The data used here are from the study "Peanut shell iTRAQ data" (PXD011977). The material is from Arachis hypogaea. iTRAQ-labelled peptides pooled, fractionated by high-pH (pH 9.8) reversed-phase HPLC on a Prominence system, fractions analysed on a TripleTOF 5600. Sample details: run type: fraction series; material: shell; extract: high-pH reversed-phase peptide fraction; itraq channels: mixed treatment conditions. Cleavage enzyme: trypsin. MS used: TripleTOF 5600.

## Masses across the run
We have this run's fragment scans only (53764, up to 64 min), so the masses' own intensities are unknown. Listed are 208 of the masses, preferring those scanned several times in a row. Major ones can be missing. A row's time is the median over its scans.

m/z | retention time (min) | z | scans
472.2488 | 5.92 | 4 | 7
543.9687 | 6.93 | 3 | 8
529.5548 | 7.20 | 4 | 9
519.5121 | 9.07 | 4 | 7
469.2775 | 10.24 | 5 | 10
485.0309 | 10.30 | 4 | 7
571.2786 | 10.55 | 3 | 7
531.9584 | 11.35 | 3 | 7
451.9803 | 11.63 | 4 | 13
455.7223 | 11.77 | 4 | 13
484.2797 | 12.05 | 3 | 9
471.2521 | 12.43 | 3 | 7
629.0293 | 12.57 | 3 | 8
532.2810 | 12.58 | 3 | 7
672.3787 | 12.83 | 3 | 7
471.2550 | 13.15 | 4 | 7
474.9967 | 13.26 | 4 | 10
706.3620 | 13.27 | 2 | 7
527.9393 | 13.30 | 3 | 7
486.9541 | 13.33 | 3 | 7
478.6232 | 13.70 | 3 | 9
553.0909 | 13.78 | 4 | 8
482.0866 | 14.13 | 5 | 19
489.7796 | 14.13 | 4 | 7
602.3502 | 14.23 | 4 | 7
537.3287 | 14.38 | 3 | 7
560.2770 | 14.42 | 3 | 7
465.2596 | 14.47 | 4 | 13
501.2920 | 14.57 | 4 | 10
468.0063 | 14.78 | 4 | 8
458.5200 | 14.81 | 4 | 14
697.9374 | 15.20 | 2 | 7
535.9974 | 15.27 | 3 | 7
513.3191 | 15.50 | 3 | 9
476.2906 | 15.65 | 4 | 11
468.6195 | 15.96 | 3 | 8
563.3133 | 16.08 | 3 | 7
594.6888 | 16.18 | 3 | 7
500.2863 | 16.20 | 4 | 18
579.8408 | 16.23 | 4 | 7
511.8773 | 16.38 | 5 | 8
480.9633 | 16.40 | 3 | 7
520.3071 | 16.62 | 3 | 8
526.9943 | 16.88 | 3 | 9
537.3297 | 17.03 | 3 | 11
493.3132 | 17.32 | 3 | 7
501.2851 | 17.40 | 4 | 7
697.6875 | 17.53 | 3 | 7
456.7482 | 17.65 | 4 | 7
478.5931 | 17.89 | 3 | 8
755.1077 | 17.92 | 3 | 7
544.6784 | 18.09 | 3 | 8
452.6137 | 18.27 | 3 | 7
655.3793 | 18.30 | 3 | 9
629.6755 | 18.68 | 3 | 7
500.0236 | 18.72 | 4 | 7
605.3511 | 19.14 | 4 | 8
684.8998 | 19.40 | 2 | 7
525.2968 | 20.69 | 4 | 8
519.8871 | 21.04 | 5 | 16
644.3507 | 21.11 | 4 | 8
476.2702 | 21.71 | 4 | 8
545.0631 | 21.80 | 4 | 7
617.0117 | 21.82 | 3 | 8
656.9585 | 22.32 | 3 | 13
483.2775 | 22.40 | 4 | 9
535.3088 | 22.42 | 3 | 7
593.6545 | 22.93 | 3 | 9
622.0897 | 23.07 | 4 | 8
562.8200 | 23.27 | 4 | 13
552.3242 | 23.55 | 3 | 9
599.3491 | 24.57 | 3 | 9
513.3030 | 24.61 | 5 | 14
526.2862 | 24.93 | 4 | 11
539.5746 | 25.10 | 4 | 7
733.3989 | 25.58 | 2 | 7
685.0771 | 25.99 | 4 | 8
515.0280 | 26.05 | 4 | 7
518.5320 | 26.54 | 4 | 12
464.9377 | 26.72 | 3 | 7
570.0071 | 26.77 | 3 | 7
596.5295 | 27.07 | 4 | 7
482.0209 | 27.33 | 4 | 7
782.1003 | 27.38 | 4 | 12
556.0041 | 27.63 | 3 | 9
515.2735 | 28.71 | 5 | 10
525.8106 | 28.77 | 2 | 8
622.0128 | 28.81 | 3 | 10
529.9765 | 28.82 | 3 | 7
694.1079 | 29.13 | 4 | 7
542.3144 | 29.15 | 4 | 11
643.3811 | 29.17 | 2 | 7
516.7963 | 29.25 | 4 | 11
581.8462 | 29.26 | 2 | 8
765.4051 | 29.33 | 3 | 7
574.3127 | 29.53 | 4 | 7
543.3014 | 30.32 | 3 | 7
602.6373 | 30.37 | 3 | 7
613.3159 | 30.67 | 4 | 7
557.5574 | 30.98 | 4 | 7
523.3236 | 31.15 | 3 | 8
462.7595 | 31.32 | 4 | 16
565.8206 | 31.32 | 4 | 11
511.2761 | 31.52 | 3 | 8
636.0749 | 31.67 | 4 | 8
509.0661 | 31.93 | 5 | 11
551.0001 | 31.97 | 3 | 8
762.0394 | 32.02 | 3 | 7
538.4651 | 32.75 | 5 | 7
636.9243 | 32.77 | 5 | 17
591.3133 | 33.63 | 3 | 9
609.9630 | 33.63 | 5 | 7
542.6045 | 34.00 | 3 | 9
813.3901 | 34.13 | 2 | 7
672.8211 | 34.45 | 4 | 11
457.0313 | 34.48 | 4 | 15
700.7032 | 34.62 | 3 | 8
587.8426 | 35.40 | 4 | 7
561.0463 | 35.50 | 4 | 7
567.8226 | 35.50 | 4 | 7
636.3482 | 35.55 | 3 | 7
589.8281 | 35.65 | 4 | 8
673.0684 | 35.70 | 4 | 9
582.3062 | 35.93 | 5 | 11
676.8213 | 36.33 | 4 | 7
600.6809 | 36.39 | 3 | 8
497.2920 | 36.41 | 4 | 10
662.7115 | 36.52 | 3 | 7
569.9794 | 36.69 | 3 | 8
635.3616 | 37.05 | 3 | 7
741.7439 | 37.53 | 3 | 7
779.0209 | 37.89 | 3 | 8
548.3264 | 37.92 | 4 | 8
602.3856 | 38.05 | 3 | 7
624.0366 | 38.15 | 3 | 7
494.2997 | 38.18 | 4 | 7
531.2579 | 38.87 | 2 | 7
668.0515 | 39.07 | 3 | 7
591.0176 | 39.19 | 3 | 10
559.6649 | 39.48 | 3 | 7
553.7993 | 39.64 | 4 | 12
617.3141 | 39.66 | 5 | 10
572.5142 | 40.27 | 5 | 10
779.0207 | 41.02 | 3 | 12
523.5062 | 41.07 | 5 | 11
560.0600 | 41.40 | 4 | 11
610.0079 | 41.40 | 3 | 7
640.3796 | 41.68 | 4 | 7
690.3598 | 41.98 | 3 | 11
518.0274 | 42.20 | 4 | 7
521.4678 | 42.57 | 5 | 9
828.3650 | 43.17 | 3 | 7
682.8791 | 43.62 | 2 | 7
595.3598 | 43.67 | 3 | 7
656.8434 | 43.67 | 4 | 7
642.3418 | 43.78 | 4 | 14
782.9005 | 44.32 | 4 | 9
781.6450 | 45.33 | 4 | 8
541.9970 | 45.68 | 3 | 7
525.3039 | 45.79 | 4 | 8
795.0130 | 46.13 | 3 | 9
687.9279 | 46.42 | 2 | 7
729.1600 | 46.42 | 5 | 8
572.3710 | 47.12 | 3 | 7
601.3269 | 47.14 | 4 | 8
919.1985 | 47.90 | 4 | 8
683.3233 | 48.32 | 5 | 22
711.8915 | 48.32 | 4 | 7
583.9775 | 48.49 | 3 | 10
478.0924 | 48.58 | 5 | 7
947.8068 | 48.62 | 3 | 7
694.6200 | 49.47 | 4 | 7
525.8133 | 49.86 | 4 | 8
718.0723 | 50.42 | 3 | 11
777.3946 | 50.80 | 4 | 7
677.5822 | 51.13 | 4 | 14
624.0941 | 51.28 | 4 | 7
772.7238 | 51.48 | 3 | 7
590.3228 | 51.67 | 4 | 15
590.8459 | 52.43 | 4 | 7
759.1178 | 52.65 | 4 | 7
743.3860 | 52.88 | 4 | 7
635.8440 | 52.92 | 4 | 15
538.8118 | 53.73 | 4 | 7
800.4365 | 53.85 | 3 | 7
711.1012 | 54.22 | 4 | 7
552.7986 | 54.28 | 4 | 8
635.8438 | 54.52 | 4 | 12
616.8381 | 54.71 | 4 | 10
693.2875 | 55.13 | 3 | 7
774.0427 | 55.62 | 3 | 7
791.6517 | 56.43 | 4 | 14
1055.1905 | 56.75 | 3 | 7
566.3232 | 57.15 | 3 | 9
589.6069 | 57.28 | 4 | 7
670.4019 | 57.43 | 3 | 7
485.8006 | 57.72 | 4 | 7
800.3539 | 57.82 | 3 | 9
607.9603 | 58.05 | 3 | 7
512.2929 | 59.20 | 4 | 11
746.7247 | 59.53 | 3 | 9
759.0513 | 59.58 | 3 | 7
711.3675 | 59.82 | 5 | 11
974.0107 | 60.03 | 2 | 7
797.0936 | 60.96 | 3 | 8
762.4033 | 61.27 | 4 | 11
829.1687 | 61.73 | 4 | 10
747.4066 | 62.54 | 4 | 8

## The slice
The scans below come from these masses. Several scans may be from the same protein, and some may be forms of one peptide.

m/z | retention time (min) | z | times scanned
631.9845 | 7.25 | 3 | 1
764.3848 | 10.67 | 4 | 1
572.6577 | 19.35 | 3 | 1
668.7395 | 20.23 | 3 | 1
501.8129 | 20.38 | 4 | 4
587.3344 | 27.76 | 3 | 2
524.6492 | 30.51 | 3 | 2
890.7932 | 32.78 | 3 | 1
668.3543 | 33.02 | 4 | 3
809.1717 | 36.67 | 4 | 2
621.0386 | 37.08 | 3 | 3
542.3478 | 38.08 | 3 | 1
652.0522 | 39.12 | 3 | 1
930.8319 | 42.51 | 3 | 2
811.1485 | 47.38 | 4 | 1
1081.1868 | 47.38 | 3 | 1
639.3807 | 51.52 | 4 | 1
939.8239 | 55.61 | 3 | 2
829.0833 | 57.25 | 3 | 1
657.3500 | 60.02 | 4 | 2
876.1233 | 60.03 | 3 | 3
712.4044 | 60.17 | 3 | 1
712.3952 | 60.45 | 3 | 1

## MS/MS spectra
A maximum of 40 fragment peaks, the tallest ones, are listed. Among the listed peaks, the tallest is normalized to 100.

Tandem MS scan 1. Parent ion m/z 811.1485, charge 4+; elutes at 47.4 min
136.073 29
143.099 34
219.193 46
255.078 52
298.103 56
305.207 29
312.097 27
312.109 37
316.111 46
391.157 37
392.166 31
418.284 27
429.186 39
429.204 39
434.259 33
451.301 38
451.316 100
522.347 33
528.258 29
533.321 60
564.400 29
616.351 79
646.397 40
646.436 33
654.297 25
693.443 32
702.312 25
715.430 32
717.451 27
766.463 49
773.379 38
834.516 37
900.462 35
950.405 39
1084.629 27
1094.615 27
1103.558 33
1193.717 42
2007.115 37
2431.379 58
Proposed sequence: [+304.2054]-EVISTPPGASFDYDLLEGDSDIPGTVSR - tentative, 60%; alternatively none of these - tentative, 40%
Protein: Protein kinase domain-containing protein (Ahy_A06g030454, A0A445CW92), if the peptide is right
Assigned peaks: 434.259 -> b1 | 533.321 -> b2 | 616.351 -> y6 | 646.397 -> b3 | 715.430 -> b4-18

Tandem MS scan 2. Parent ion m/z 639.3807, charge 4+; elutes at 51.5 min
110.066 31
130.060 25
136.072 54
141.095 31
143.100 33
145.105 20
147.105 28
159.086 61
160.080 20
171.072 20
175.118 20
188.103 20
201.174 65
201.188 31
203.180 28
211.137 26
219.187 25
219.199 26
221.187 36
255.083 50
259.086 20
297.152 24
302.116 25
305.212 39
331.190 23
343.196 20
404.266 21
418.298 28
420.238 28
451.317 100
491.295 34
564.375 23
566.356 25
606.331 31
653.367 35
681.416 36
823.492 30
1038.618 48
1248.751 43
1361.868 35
Proposed sequence: [+304.2054]-WDK[+304.2054]PILLAWGLSDK[+304.2054] - firm, 99%
Protein: Haloalkane dehalogenase (Ahy_B09g094671, A0A444XC47)
Assigned peaks: 305.212 -> whole tag | 451.317 -> y1 | 491.295 -> b1 | 566.356 -> y2 | 606.331 -> b2 | 653.367 -> y3 | 681.416 -> b6^2 | 823.492 -> y5 | 1038.618 -> b3 | 1248.751 -> b5

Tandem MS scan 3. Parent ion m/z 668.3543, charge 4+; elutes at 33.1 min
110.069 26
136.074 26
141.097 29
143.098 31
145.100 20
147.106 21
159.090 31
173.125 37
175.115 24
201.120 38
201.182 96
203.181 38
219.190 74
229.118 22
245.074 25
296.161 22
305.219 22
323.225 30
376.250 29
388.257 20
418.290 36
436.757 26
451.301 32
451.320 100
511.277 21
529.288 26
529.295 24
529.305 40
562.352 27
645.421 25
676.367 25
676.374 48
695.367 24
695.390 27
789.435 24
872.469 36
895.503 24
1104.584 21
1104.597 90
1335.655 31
Proposed sequence: [+304.2054]-SHFLTVDLNTDEVSIDEK[+304.2054] - good, 90%
Protein: Amine oxidase (Ahy_A08g040399, A0A445BZ60)
Assigned peaks: 451.320 -> y1 | 529.305 -> b2 | 562.352 -> y2-18 | 676.374 -> b3 | 695.390 -> y3 | 895.503 -> y5 | 1104.597 -> b7

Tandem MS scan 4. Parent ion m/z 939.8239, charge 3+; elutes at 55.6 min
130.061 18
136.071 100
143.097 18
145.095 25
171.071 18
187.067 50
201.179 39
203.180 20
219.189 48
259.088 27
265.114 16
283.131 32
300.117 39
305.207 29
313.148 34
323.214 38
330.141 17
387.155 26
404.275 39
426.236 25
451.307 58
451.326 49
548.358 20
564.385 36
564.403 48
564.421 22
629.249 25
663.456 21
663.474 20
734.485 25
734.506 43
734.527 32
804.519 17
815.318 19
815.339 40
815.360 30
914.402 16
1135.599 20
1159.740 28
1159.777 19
Proposed sequence: [+42.0106]-AGESQNWVLMVTAQTPTNIAVIK[+304.2054] - good, 90%
Protein: Diphosphomevalonate decarboxylase (DS421_19g670930, A0A6B9VGZ8)
Assigned peaks: 300.117 -> b3 | 330.141 -> internal SQN | 387.155 -> b4 | 426.236 -> internal PTNI | 451.326 -> y1 | 564.403 -> y2 | 629.249 -> b6 | 663.474 -> y3 | 734.506 -> y4 | 815.339 -> b7 | 914.402 -> b8 | 1159.740 -> y8

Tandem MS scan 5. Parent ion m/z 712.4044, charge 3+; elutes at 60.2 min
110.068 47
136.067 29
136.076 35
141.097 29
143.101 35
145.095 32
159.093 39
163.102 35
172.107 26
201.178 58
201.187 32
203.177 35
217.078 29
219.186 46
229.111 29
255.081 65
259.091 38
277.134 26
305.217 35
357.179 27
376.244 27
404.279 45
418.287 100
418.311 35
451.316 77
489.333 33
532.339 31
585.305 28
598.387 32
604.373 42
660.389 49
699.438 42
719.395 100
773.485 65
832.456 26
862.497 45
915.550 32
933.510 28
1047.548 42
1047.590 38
Proposed sequence: [+304.2054]-LADDLTNLLYTFK[+304.2054] - firm, 99%
Protein: Pre-mRNA-processing protein (Ahy_B06g085899, A0A444YVX5)
Assigned peaks: 136.076 -> imm(Y) | 451.316 -> y1 | 489.333 -> b2 | 598.387 -> y2 | 699.438 -> y3 | 719.395 -> b4 | 832.456 -> b5 | 862.497 -> y4 | 933.510 -> b6 | 1047.548 -> b7

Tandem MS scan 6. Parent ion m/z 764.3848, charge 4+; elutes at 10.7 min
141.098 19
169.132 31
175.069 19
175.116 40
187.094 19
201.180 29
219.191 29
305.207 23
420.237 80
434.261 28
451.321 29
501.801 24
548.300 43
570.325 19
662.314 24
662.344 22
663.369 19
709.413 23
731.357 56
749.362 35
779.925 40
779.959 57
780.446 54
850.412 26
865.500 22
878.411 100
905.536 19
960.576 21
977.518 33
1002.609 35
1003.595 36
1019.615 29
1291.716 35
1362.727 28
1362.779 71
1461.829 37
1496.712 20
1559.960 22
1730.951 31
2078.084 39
Proposed sequence: [+304.2054]-DQNSEVSSSSGNPVAASNPPVRPAGLGR - good, 90%
Protein: AIG1-type G domain-containing protein (Ahy_B02g059432, A0A445AGV1)
Assigned peaks: 175.116 -> y1 | 420.237 -> b1 | 501.801 -> y10-17^2 | 548.300 -> b2 | 570.325 -> y6 | 662.344 -> b3 | 709.413 -> y7-17 | 731.357 -> b4-18 | 749.362 -> b4 | 779.959 -> y16^2 | 878.411 -> b5 | 905.536 -> y9-17 | 1019.615 -> y10 | 1291.716 -> y13 | 1362.779 -> y14 | 1461.829 -> y15 | 2078.084 -> y22

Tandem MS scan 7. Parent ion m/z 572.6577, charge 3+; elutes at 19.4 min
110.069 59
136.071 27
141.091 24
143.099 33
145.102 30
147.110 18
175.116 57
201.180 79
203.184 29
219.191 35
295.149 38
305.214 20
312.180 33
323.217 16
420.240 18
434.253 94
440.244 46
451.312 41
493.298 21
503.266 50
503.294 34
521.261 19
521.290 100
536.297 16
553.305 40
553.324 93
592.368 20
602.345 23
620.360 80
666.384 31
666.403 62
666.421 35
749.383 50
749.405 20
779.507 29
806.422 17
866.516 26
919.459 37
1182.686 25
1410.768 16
Proposed sequence: [+304.2054]-ESVETSLLLQHR - firm, 99%
Protein: Diphosphomevalonate decarboxylase (DS421_19g670930, A0A6B9VGZ8)
Assigned peaks: 110.069 -> imm(H) | 175.116 -> y1 | 295.149 -> y2-17 | 305.214 -> whole tag | 312.180 -> y2 | 434.253 -> b1 | 440.244 -> y3 | 493.298 -> a2 | 521.290 -> b2 | 536.297 -> y4-17 | 553.324 -> y4 | 592.368 -> a3 | 602.345 -> b3-18 | 620.360 -> b3 | 666.403 -> y5 | 749.405 -> b4 | 779.507 -> y6 | 866.516 -> y7 | 919.459 -> b6-18

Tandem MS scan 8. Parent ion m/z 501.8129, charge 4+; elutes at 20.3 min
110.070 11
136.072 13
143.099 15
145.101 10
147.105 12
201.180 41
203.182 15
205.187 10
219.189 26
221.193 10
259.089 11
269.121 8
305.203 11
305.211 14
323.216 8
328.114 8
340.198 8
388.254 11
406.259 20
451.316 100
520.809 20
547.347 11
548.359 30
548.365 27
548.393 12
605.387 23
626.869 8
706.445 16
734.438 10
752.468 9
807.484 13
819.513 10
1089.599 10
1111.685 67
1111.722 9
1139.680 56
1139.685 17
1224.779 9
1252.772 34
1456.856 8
Proposed sequence: [+304.2054]-TPLRPGGGVIFGPK[+304.2054] - firm, 99%
Protein: Large ribosomal subunit protein uL4c (Ahy_B09g095372, A0A444XDM9)
Assigned peaks: 305.211 -> whole tag | 406.259 -> b1 | 451.316 -> y1 | 520.809 -> b8^2 | 548.365 -> y2 | 605.387 -> y3 | 752.468 -> y4 | 1111.685 -> a9 | 1139.685 -> b9 | 1252.772 -> b10 | 1456.856 -> b12

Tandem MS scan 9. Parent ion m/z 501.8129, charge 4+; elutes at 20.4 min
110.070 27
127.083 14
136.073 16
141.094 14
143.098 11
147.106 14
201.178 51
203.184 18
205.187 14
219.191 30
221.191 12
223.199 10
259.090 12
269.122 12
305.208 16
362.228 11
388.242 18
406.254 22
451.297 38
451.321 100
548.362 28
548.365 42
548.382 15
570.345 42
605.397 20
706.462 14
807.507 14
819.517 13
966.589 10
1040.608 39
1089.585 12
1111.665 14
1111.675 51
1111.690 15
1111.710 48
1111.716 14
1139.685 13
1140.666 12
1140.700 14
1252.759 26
Same precursor as scan 8 and at about the same time. Shared peaks include that scan's b1, b9, b10, y1, y2 and y3.
Proposed sequence: [+304.2054]-TPLRPGGGVIFGPK[+304.2054] - firm, 99%
Protein: Large ribosomal subunit protein uL4c (Ahy_B09g095372, A0A444XDM9)
Assigned peaks: 269.122 -> internal PGGG | 406.254 -> b1 | 451.321 -> y1 | 548.365 -> y2 | 570.345 -> b9^2 | 605.397 -> y3 | 1040.608 -> b8 | 1111.690 -> a9 | 1139.685 -> b9 | 1252.759 -> b10

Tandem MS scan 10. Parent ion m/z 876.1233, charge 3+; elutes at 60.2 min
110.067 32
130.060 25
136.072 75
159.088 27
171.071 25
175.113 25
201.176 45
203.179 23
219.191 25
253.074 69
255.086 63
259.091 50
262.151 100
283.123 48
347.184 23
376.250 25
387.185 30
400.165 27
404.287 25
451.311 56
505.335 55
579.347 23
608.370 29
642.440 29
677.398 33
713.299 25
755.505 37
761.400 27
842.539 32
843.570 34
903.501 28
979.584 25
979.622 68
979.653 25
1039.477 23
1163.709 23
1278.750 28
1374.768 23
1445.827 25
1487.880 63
Proposed sequence: [+304.2054]-SLPWDNAEMDAIHSLQLILR - good, 90%
Protein: Phytochrome (phyB, A0A109NWZ2)
Assigned peaks: 505.335 -> b2 | 642.440 -> y5 | 755.505 -> y6 | 761.400 -> y13-17^2 | 842.539 -> y7 | 903.501 -> b5 | 979.622 -> y8 | 1163.709 -> y10 | 1278.750 -> y11

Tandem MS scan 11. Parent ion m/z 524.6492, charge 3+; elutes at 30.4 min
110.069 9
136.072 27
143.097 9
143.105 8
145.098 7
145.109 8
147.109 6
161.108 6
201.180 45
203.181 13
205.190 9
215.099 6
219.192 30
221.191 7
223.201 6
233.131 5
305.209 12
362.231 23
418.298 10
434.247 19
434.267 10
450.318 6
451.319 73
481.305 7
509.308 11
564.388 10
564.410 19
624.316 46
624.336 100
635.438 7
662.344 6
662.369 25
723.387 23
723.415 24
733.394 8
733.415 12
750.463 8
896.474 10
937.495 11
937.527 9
Proposed sequence: [+304.2054]-GFDVVDAIK[+304.2054] - firm, 99%
Protein: Peroxidase (Ahy_B07g087267, A0A444YBL7)
Assigned peaks: 362.231 -> b1 | 451.319 -> y1 | 481.305 -> a2 | 509.308 -> b2 | 564.410 -> y2 | 624.336 -> b3 | 635.438 -> y3 | 723.387 -> b4 | 750.463 -> y4 | 937.495 -> b6

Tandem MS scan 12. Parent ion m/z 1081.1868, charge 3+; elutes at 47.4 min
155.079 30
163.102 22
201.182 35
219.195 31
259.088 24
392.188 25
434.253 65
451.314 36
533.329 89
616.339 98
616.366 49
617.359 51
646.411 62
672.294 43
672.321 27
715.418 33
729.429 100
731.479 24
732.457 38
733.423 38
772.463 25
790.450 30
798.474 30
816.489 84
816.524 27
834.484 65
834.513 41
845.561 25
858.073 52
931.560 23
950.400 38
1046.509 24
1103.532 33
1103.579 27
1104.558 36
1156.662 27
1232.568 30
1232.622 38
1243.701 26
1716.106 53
Proposed sequence: [+304.2054]-EVISTPPGASFDYDLLEGDSDIPGTVSR - good, 90%
Protein: Protein kinase domain-containing protein (Ahy_A06g030454, A0A445CW92)
Assigned peaks: 434.253 -> b1 | 533.329 -> b2 | 616.339 -> y6 | 646.411 -> b3 | 715.418 -> b4-18 | 729.429 -> y7 | 816.489 -> b5-18 | 834.484 -> b5 | 1046.509 -> y10 | 1103.532 -> y11 | 1156.662 -> b9 | 1232.568 -> y12 | 1243.701 -> b10

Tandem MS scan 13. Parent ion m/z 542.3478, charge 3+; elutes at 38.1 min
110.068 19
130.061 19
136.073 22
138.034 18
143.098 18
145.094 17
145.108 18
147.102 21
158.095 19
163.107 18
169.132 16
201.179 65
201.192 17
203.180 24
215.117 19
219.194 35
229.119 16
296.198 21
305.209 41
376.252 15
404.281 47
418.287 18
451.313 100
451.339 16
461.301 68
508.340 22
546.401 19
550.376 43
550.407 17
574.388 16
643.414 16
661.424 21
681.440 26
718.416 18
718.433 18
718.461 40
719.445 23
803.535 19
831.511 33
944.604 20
Proposed sequence: [+304.2054]-VGLSGILMVK[+304.2054] - firm, 99%
Protein: Amine oxidase (Ahy_A08g040399, A0A445BZ60)
Assigned peaks: 305.209 -> whole tag | 404.281 -> b1 | 451.313 -> y1 | 461.301 -> b2 | 546.401 -> a3 | 550.376 -> y2 | 574.388 -> b3 | 643.414 -> b4-18 | 661.424 -> b4 | 681.440 -> y3 | 718.433 -> b5 | 831.511 -> b6 | 944.604 -> b7

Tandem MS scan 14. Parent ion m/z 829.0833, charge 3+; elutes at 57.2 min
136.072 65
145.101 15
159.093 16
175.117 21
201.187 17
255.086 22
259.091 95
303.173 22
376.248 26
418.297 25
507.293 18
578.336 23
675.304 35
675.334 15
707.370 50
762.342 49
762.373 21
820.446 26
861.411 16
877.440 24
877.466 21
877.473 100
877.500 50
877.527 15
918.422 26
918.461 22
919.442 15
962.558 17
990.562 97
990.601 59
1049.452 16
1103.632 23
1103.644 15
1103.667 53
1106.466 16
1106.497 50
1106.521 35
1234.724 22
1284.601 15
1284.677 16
Proposed sequence: [+304.2054]-AMAELGLLYLGMGVSGGEEGAR - firm, 99%
Protein: 6-phosphogluconate dehydrogenase, decarboxylating (Ahy_A10g047332, A0A445B2A8)
Assigned peaks: 175.117 -> y1 | 259.091 -> internal EE | 303.173 -> y3 | 376.248 -> b1 | 507.293 -> b2 | 578.336 -> b3 | 675.304 -> y7 | 707.370 -> b4 | 762.342 -> y8 | 820.446 -> b5 | 861.411 -> y9 | 877.473 -> b6 | 918.422 -> y10 | 962.558 -> a7 | 990.562 -> b7 | 1049.452 -> y11 | 1103.644 -> b8 | 1106.497 -> y12

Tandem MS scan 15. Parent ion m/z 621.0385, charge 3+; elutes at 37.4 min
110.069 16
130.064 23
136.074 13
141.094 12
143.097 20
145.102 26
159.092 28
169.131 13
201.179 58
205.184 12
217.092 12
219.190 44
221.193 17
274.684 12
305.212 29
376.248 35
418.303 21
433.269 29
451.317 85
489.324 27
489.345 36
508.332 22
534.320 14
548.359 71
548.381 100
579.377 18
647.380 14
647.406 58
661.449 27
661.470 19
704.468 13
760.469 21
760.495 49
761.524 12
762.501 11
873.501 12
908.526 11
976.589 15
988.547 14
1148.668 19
Proposed sequence: [+304.2054]-QITLFSATFPK[+304.2054] - firm, 98%
Protein: DEAD-box ATP-dependent RNA helicase 52C (DS421_19g666350, A0A6B9VDH6)
Assigned peaks: 305.212 -> whole tag | 433.269 -> b1 | 451.317 -> y1 | 548.381 -> y2 | 647.406 -> b3 | 760.495 -> b4 | 976.589 -> b6-18 | 1148.668 -> b8-18

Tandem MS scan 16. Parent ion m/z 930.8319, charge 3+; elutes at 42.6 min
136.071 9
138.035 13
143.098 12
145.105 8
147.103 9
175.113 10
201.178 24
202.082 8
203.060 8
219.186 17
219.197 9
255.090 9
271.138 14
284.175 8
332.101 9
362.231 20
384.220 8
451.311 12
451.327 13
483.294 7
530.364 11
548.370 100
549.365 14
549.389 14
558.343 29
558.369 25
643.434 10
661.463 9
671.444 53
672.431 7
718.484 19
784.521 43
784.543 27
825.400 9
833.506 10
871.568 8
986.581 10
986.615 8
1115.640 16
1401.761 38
Proposed sequence: [+304.2054]-GPVLLSDESQALLNSEN[+0.9840]GLPK[+304.2054] - firm, 98%
Protein: Diphosphomevalonate decarboxylase (DS421_19g670930, A0A6B9VGZ8)
Assigned peaks: 202.082 -> internal NS | 362.231 -> b1 | 451.311 -> y1 | 530.364 -> a3 | 548.370 -> y2 | 661.463 -> y3 | 671.444 -> b4 | 718.484 -> y4 | 784.521 -> b5 | 833.506 -> y5 | 871.568 -> b6 | 986.581 -> b7 | 1115.640 -> b8 | 1401.761 -> b11

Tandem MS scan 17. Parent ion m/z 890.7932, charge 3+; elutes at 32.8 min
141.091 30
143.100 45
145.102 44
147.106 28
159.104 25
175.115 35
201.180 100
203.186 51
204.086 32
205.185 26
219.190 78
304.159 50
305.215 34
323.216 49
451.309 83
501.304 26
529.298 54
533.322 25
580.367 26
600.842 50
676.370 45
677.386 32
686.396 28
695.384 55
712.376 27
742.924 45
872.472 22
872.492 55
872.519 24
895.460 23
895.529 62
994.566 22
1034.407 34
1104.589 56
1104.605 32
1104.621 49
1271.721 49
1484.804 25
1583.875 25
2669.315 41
The same neutral mass as scan 3, at another charge and at about the same time. Recurring here: that scan's b2, b3, b7 and y3.
Proposed sequence: [+304.2054]-SHFLTVDLNTDEVSIDEK[+304.2054] - good, 90%
Protein: Amine oxidase (Ahy_A08g040399, A0A445BZ60)
Assigned peaks: 501.304 -> a2 | 529.298 -> b2 | 580.367 -> y2 | 676.370 -> b3 | 677.386 -> y3-18 | 695.384 -> y3 | 872.492 -> b5-18 | 994.566 -> y6 | 1104.605 -> b7

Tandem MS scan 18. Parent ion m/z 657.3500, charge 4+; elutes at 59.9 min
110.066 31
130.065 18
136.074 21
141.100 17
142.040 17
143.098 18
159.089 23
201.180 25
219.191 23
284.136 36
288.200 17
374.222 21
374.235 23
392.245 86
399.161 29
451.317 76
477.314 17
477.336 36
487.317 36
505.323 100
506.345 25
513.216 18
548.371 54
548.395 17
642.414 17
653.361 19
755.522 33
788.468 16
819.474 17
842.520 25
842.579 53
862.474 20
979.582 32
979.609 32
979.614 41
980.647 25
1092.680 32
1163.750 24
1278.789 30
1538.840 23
Same neutral mass as scan 10, in a different charge state and at about the same time. Recurring here: scan 10's b2, y6 and y8.
Proposed sequence: [+304.2054]-SLPWDNAEMDAIHSLQLILR - good, 90%
Protein: Phytochrome (phyB, A0A109NWZ2)
Assigned peaks: 288.200 -> y2 | 392.245 -> b1 | 477.336 -> a2 | 487.317 -> b2-18 | 505.323 -> b2 | 755.522 -> y6 | 788.468 -> b4 | 862.474 -> y15^2 | 979.609 -> y8 | 1092.680 -> y9 | 1538.840 -> y13

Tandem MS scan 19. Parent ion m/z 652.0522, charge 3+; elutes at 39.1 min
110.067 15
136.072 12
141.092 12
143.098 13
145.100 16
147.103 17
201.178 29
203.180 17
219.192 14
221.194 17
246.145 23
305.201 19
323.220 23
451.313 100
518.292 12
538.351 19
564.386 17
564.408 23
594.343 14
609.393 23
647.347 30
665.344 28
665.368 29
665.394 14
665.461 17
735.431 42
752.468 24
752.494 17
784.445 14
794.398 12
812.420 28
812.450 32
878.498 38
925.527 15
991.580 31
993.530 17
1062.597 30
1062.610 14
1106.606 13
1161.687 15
Proposed sequence: [+304.2054]-STTAVNLAVALASK[+304.2054] - firm, 99%
Protein: Nucleotide-binding protein-like (Ahy_B02g058404, A0A445AEK2)
Assigned peaks: 305.201 -> y3^2 | 451.313 -> y1 | 538.351 -> y2 | 594.343 -> b3 | 609.393 -> y3 | 665.368 -> b4 | 878.498 -> b6 | 991.580 -> b7 | 1062.610 -> b8 | 1161.687 -> b9

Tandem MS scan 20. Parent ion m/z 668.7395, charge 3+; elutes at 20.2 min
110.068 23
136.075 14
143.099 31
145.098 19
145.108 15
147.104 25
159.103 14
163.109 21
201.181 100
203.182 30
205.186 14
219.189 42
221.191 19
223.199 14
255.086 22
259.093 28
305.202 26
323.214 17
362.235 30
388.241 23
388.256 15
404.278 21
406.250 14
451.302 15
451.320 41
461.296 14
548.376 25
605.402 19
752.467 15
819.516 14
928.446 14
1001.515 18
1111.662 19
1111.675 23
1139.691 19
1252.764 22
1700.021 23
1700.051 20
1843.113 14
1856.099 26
The same neutral mass as scan 8, at another charge and at about the same time. Recurring here: scan 8's b9, b10, y1, y2, y3 and y4.
Proposed sequence: [+304.2054]-TPLRPGGGVIFGPK[+304.2054] - good, 85%; alternatively none of these - speculative, 15%
Protein: Large ribosomal subunit protein uL4c (Ahy_B09g095372, A0A444XDM9)
Assigned peaks: 451.320 -> y1 | 548.376 -> y2 | 605.402 -> y3 | 752.467 -> y4 | 1139.691 -> b9 | 1252.764 -> b10

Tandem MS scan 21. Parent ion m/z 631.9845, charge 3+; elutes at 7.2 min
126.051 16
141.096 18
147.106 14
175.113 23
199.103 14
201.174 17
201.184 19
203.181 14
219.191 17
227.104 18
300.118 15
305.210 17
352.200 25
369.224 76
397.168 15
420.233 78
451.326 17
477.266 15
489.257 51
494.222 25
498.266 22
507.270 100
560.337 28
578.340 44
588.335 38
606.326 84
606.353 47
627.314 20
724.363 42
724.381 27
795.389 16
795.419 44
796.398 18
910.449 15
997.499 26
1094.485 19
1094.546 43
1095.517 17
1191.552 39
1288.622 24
Proposed sequence: [+304.2054]-DSVPPPSDAPEEPPR - firm, 99%
Protein: Uncharacterized protein (Ahy_B04g069535, A0A444ZCV9)
Assigned peaks: 227.104 -> internal PE | 300.118 -> internal PSD | 305.210 -> whole tag | 352.200 -> y3-17 | 369.224 -> y3 | 397.168 -> internal PPSD | 420.233 -> b1 | 489.257 -> b2-18 | 494.222 -> internal PPPSD | 498.266 -> y4 | 507.270 -> b2 | 578.340 -> a3 | 588.335 -> b3-18 | 627.314 -> y5 | 724.363 -> y6 | 795.389 -> y7 | 1191.552 -> y11 | 1288.622 -> y12

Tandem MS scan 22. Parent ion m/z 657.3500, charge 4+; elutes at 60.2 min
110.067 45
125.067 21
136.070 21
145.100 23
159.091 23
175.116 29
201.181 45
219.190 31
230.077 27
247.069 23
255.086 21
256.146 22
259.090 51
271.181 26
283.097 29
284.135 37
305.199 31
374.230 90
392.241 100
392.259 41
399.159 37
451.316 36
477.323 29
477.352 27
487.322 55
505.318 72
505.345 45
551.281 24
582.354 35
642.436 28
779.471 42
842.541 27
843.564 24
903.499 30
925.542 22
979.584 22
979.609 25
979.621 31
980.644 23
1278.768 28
The same neutral mass as scan 10, at another charge and at about the same time. Recurring here: that scan's b5, y5, y7, y8 and y11.
Proposed sequence: [+304.2054]-SLPWDNAEMDAIHSLQLILR - good, 90%
Protein: Phytochrome (phyB, A0A109NWZ2)
Assigned peaks: 159.091 -> imm(W) | 175.116 -> y1 | 271.181 -> y2-17 | 392.241 -> b1 | 487.322 -> b2-18 | 642.436 -> y5 | 842.541 -> y7 | 903.499 -> b5 | 979.609 -> y8 | 1278.768 -> y11

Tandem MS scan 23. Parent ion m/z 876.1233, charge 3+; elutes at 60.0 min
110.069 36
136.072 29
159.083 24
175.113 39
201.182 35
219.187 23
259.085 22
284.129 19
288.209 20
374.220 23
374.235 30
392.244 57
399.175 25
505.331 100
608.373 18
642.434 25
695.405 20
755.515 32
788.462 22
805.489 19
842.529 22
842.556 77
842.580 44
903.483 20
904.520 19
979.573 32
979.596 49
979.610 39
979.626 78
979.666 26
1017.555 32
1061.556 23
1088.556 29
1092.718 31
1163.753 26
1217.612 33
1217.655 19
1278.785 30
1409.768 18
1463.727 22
The same precursor as scan 10 and at about the same time. Shared peaks include that scan's b2, b5, y5, y6, y7 and y8.
Proposed sequence: [+304.2054]-SLPWDNAEMDAIHSLQLILR - firm, 99%
Protein: Phytochrome (phyB, A0A109NWZ2)
Assigned peaks: 110.069 -> imm(H) | 392.244 -> b1 | 505.331 -> b2 | 642.434 -> y5 | 755.515 -> y6 | 788.462 -> b4 | 842.556 -> y7 | 903.483 -> b5 | 979.610 -> y8 | 1061.556 -> y18^2 | 1088.556 -> b7 | 1217.612 -> b8 | 1217.655 -> b19-18^2 | 1409.768 -> y12

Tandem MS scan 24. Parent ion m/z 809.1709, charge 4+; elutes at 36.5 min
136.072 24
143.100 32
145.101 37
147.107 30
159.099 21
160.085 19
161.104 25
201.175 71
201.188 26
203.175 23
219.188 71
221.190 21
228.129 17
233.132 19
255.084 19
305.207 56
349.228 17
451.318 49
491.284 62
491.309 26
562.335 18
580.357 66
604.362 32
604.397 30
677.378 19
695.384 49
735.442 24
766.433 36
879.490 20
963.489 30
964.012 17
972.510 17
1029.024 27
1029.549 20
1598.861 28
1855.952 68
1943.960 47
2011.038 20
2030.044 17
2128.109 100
Proposed sequence: [+304.2054]-WIMGK[+304.2054]EEDGSDSLAVQLADEK[+304.2054] - good, 90%
Protein: Diphosphomevalonate decarboxylase (DS421_19g670930, A0A6B9VGZ8)
Assigned peaks: 451.318 -> y1 | 491.284 -> b1 | 580.357 -> y2 | 604.362 -> b5-17^2 | 677.378 -> y3-18 | 695.384 -> y3 | 766.433 -> y4 | 963.489 -> b12-18^2 | 1029.024 -> b13^2 | 1943.960 -> b12 | 2128.109 -> b14

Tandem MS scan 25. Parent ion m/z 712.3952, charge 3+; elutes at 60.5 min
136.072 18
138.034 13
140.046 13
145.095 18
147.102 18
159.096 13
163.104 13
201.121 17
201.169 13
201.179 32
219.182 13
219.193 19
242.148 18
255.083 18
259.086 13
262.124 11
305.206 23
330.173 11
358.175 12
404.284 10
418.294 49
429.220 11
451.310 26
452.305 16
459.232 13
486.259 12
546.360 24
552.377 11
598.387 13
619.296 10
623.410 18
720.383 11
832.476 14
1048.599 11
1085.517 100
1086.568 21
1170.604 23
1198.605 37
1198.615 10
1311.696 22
Same precursor as scan 5 and at about the same time. The peaks in common include scan 5's b5, y1 and y2.
Proposed sequence: [+304.2054]-LADDLTNLLYTFK[+304.2054] - good, 90%
Protein: Pre-mRNA-processing protein (Ahy_B06g085899, A0A444YVX5)
Assigned peaks: 418.294 -> b1 | 451.310 -> y1 | 598.387 -> y2 | 832.476 -> b5

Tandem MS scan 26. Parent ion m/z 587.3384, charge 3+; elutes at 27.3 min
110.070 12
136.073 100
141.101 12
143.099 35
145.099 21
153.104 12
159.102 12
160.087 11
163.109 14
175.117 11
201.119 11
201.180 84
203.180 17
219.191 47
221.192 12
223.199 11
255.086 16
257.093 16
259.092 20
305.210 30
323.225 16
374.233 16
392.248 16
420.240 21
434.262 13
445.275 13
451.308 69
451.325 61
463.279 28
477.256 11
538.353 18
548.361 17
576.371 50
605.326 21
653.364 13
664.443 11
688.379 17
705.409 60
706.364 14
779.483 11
Proposed sequence: [+304.2054]-SALEYIDNVK[+304.2054] - firm, 99%
Protein: Spermidine hydroxycinnamoyl transferase (Ahy_B06g084204, A0A444YRC8)
Assigned peaks: 136.073 -> imm(Y) | 392.248 -> b1 | 445.275 -> b2-18 | 451.325 -> y1 | 463.279 -> b2 | 548.361 -> a3 | 576.371 -> b3 | 664.443 -> y3 | 705.409 -> b4

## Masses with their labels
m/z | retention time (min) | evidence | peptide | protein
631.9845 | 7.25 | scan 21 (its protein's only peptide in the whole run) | [+304.2054]-DSVPPPSDAPEEPPR | Uncharacterized protein (A0A444ZCV9) (rests on one peptide)
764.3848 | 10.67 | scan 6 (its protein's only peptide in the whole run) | [+304.2054]-DQNSEVSSSSGNPVAASNPPVRPAGLGR | AIG1-type G domain-containing protein (A0A445AGV1) (rests on one peptide)
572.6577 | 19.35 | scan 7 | [+304.2054]-ESVETSLLLQHR | Diphosphomevalonate decarboxylase (A0A6B9VGZ8)
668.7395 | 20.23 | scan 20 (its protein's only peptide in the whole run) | [+304.2054]-TPLRPGGGVIFGPK[+304.2054] | Large ribosomal subunit protein uL4c (A0A444XDM9) (rests on one peptide)
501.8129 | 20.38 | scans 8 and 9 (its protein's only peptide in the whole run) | [+304.2054]-TPLRPGGGVIFGPK[+304.2054] | Large ribosomal subunit protein uL4c (A0A444XDM9) (rests on one peptide)
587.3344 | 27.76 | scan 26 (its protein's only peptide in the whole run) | [+304.2054]-SALEYIDNVK[+304.2054] | Spermidine hydroxycinnamoyl transferase (A0A444YRC8) (rests on one peptide)
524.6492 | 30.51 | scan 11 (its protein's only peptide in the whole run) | [+304.2054]-GFDVVDAIK[+304.2054] | Peroxidase (A0A444YBL7) (rests on one peptide)
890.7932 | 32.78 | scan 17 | [+304.2054]-SHFLTVDLNTDEVSIDEK[+304.2054] | Amine oxidase (A0A445BZ60)
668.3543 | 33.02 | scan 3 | [+304.2054]-SHFLTVDLNTDEVSIDEK[+304.2054] | Amine oxidase (A0A445BZ60)
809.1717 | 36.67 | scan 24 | [+304.2054]-WIMGK[+304.2054]EEDGSDSLAVQLADEK[+304.2054] | Diphosphomevalonate decarboxylase (A0A6B9VGZ8)
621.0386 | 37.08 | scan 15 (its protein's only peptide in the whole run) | [+304.2054]-QITLFSATFPK[+304.2054] | DEAD-box ATP-dependent RNA helicase 52C (A0A6B9VDH6) (rests on one peptide)
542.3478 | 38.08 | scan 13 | [+304.2054]-VGLSGILMVK[+304.2054] | Amine oxidase (A0A445BZ60)
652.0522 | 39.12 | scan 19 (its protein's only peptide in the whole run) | [+304.2054]-STTAVNLAVALASK[+304.2054] | Nucleotide-binding protein-like (A0A445AEK2) (rests on one peptide)
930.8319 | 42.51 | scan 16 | [+304.2054]-GPVLLSDESQALLNSEN[+0.9840]GLPK[+304.2054] | Diphosphomevalonate decarboxylase (A0A6B9VGZ8)
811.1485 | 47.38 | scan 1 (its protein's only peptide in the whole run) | [+304.2054]-EVISTPPGASFDYDLLEGDSDIPGTVSR (uncertain) | Protein kinase domain-containing protein (A0A445CW92), if the peptide is right (rests on one peptide)
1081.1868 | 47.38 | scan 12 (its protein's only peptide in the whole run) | [+304.2054]-EVISTPPGASFDYDLLEGDSDIPGTVSR | Protein kinase domain-containing protein (A0A445CW92) (rests on one peptide)
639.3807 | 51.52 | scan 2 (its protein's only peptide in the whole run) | [+304.2054]-WDK[+304.2054]PILLAWGLSDK[+304.2054] | Haloalkane dehalogenase (A0A444XC47) (rests on one peptide)
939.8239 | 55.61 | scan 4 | [+42.0106]-AGESQNWVLMVTAQTPTNIAVIK[+304.2054] | Diphosphomevalonate decarboxylase (A0A6B9VGZ8)
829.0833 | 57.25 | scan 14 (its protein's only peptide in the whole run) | [+304.2054]-AMAELGLLYLGMGVSGGEEGAR | 6-phosphogluconate dehydrogenase, decarboxylating (A0A445B2A8) (rests on one peptide)
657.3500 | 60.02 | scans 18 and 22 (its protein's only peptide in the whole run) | [+304.2054]-SLPWDNAEMDAIHSLQLILR | phyB (rests on one peptide)
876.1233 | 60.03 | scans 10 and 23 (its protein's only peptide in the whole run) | [+304.2054]-SLPWDNAEMDAIHSLQLILR | phyB (rests on one peptide)
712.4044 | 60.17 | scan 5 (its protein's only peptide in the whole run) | [+304.2054]-LADDLTNLLYTFK[+304.2054] | Pre-mRNA-processing protein (A0A444YVX5) (rests on one peptide)
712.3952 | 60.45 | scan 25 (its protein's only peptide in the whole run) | [+304.2054]-LADDLTNLLYTFK[+304.2054] | Pre-mRNA-processing protein (A0A444YVX5) (rests on one peptide)

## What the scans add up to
- Scans 3, 13 and 17: 2 peptides of Amine oxidase (Ahy_A08g040399, A0A445BZ60). These scans cover residues 151-168 and 486-495 of its 737 residues.
- Scans 4, 7, 16 and 24: 4 peptides of Diphosphomevalonate decarboxylase (DS421_19g670930, A0A6B9VGZ8). These scans cover residues 2-24, 177-197, 224-235 and 400-420 of its 420 residues.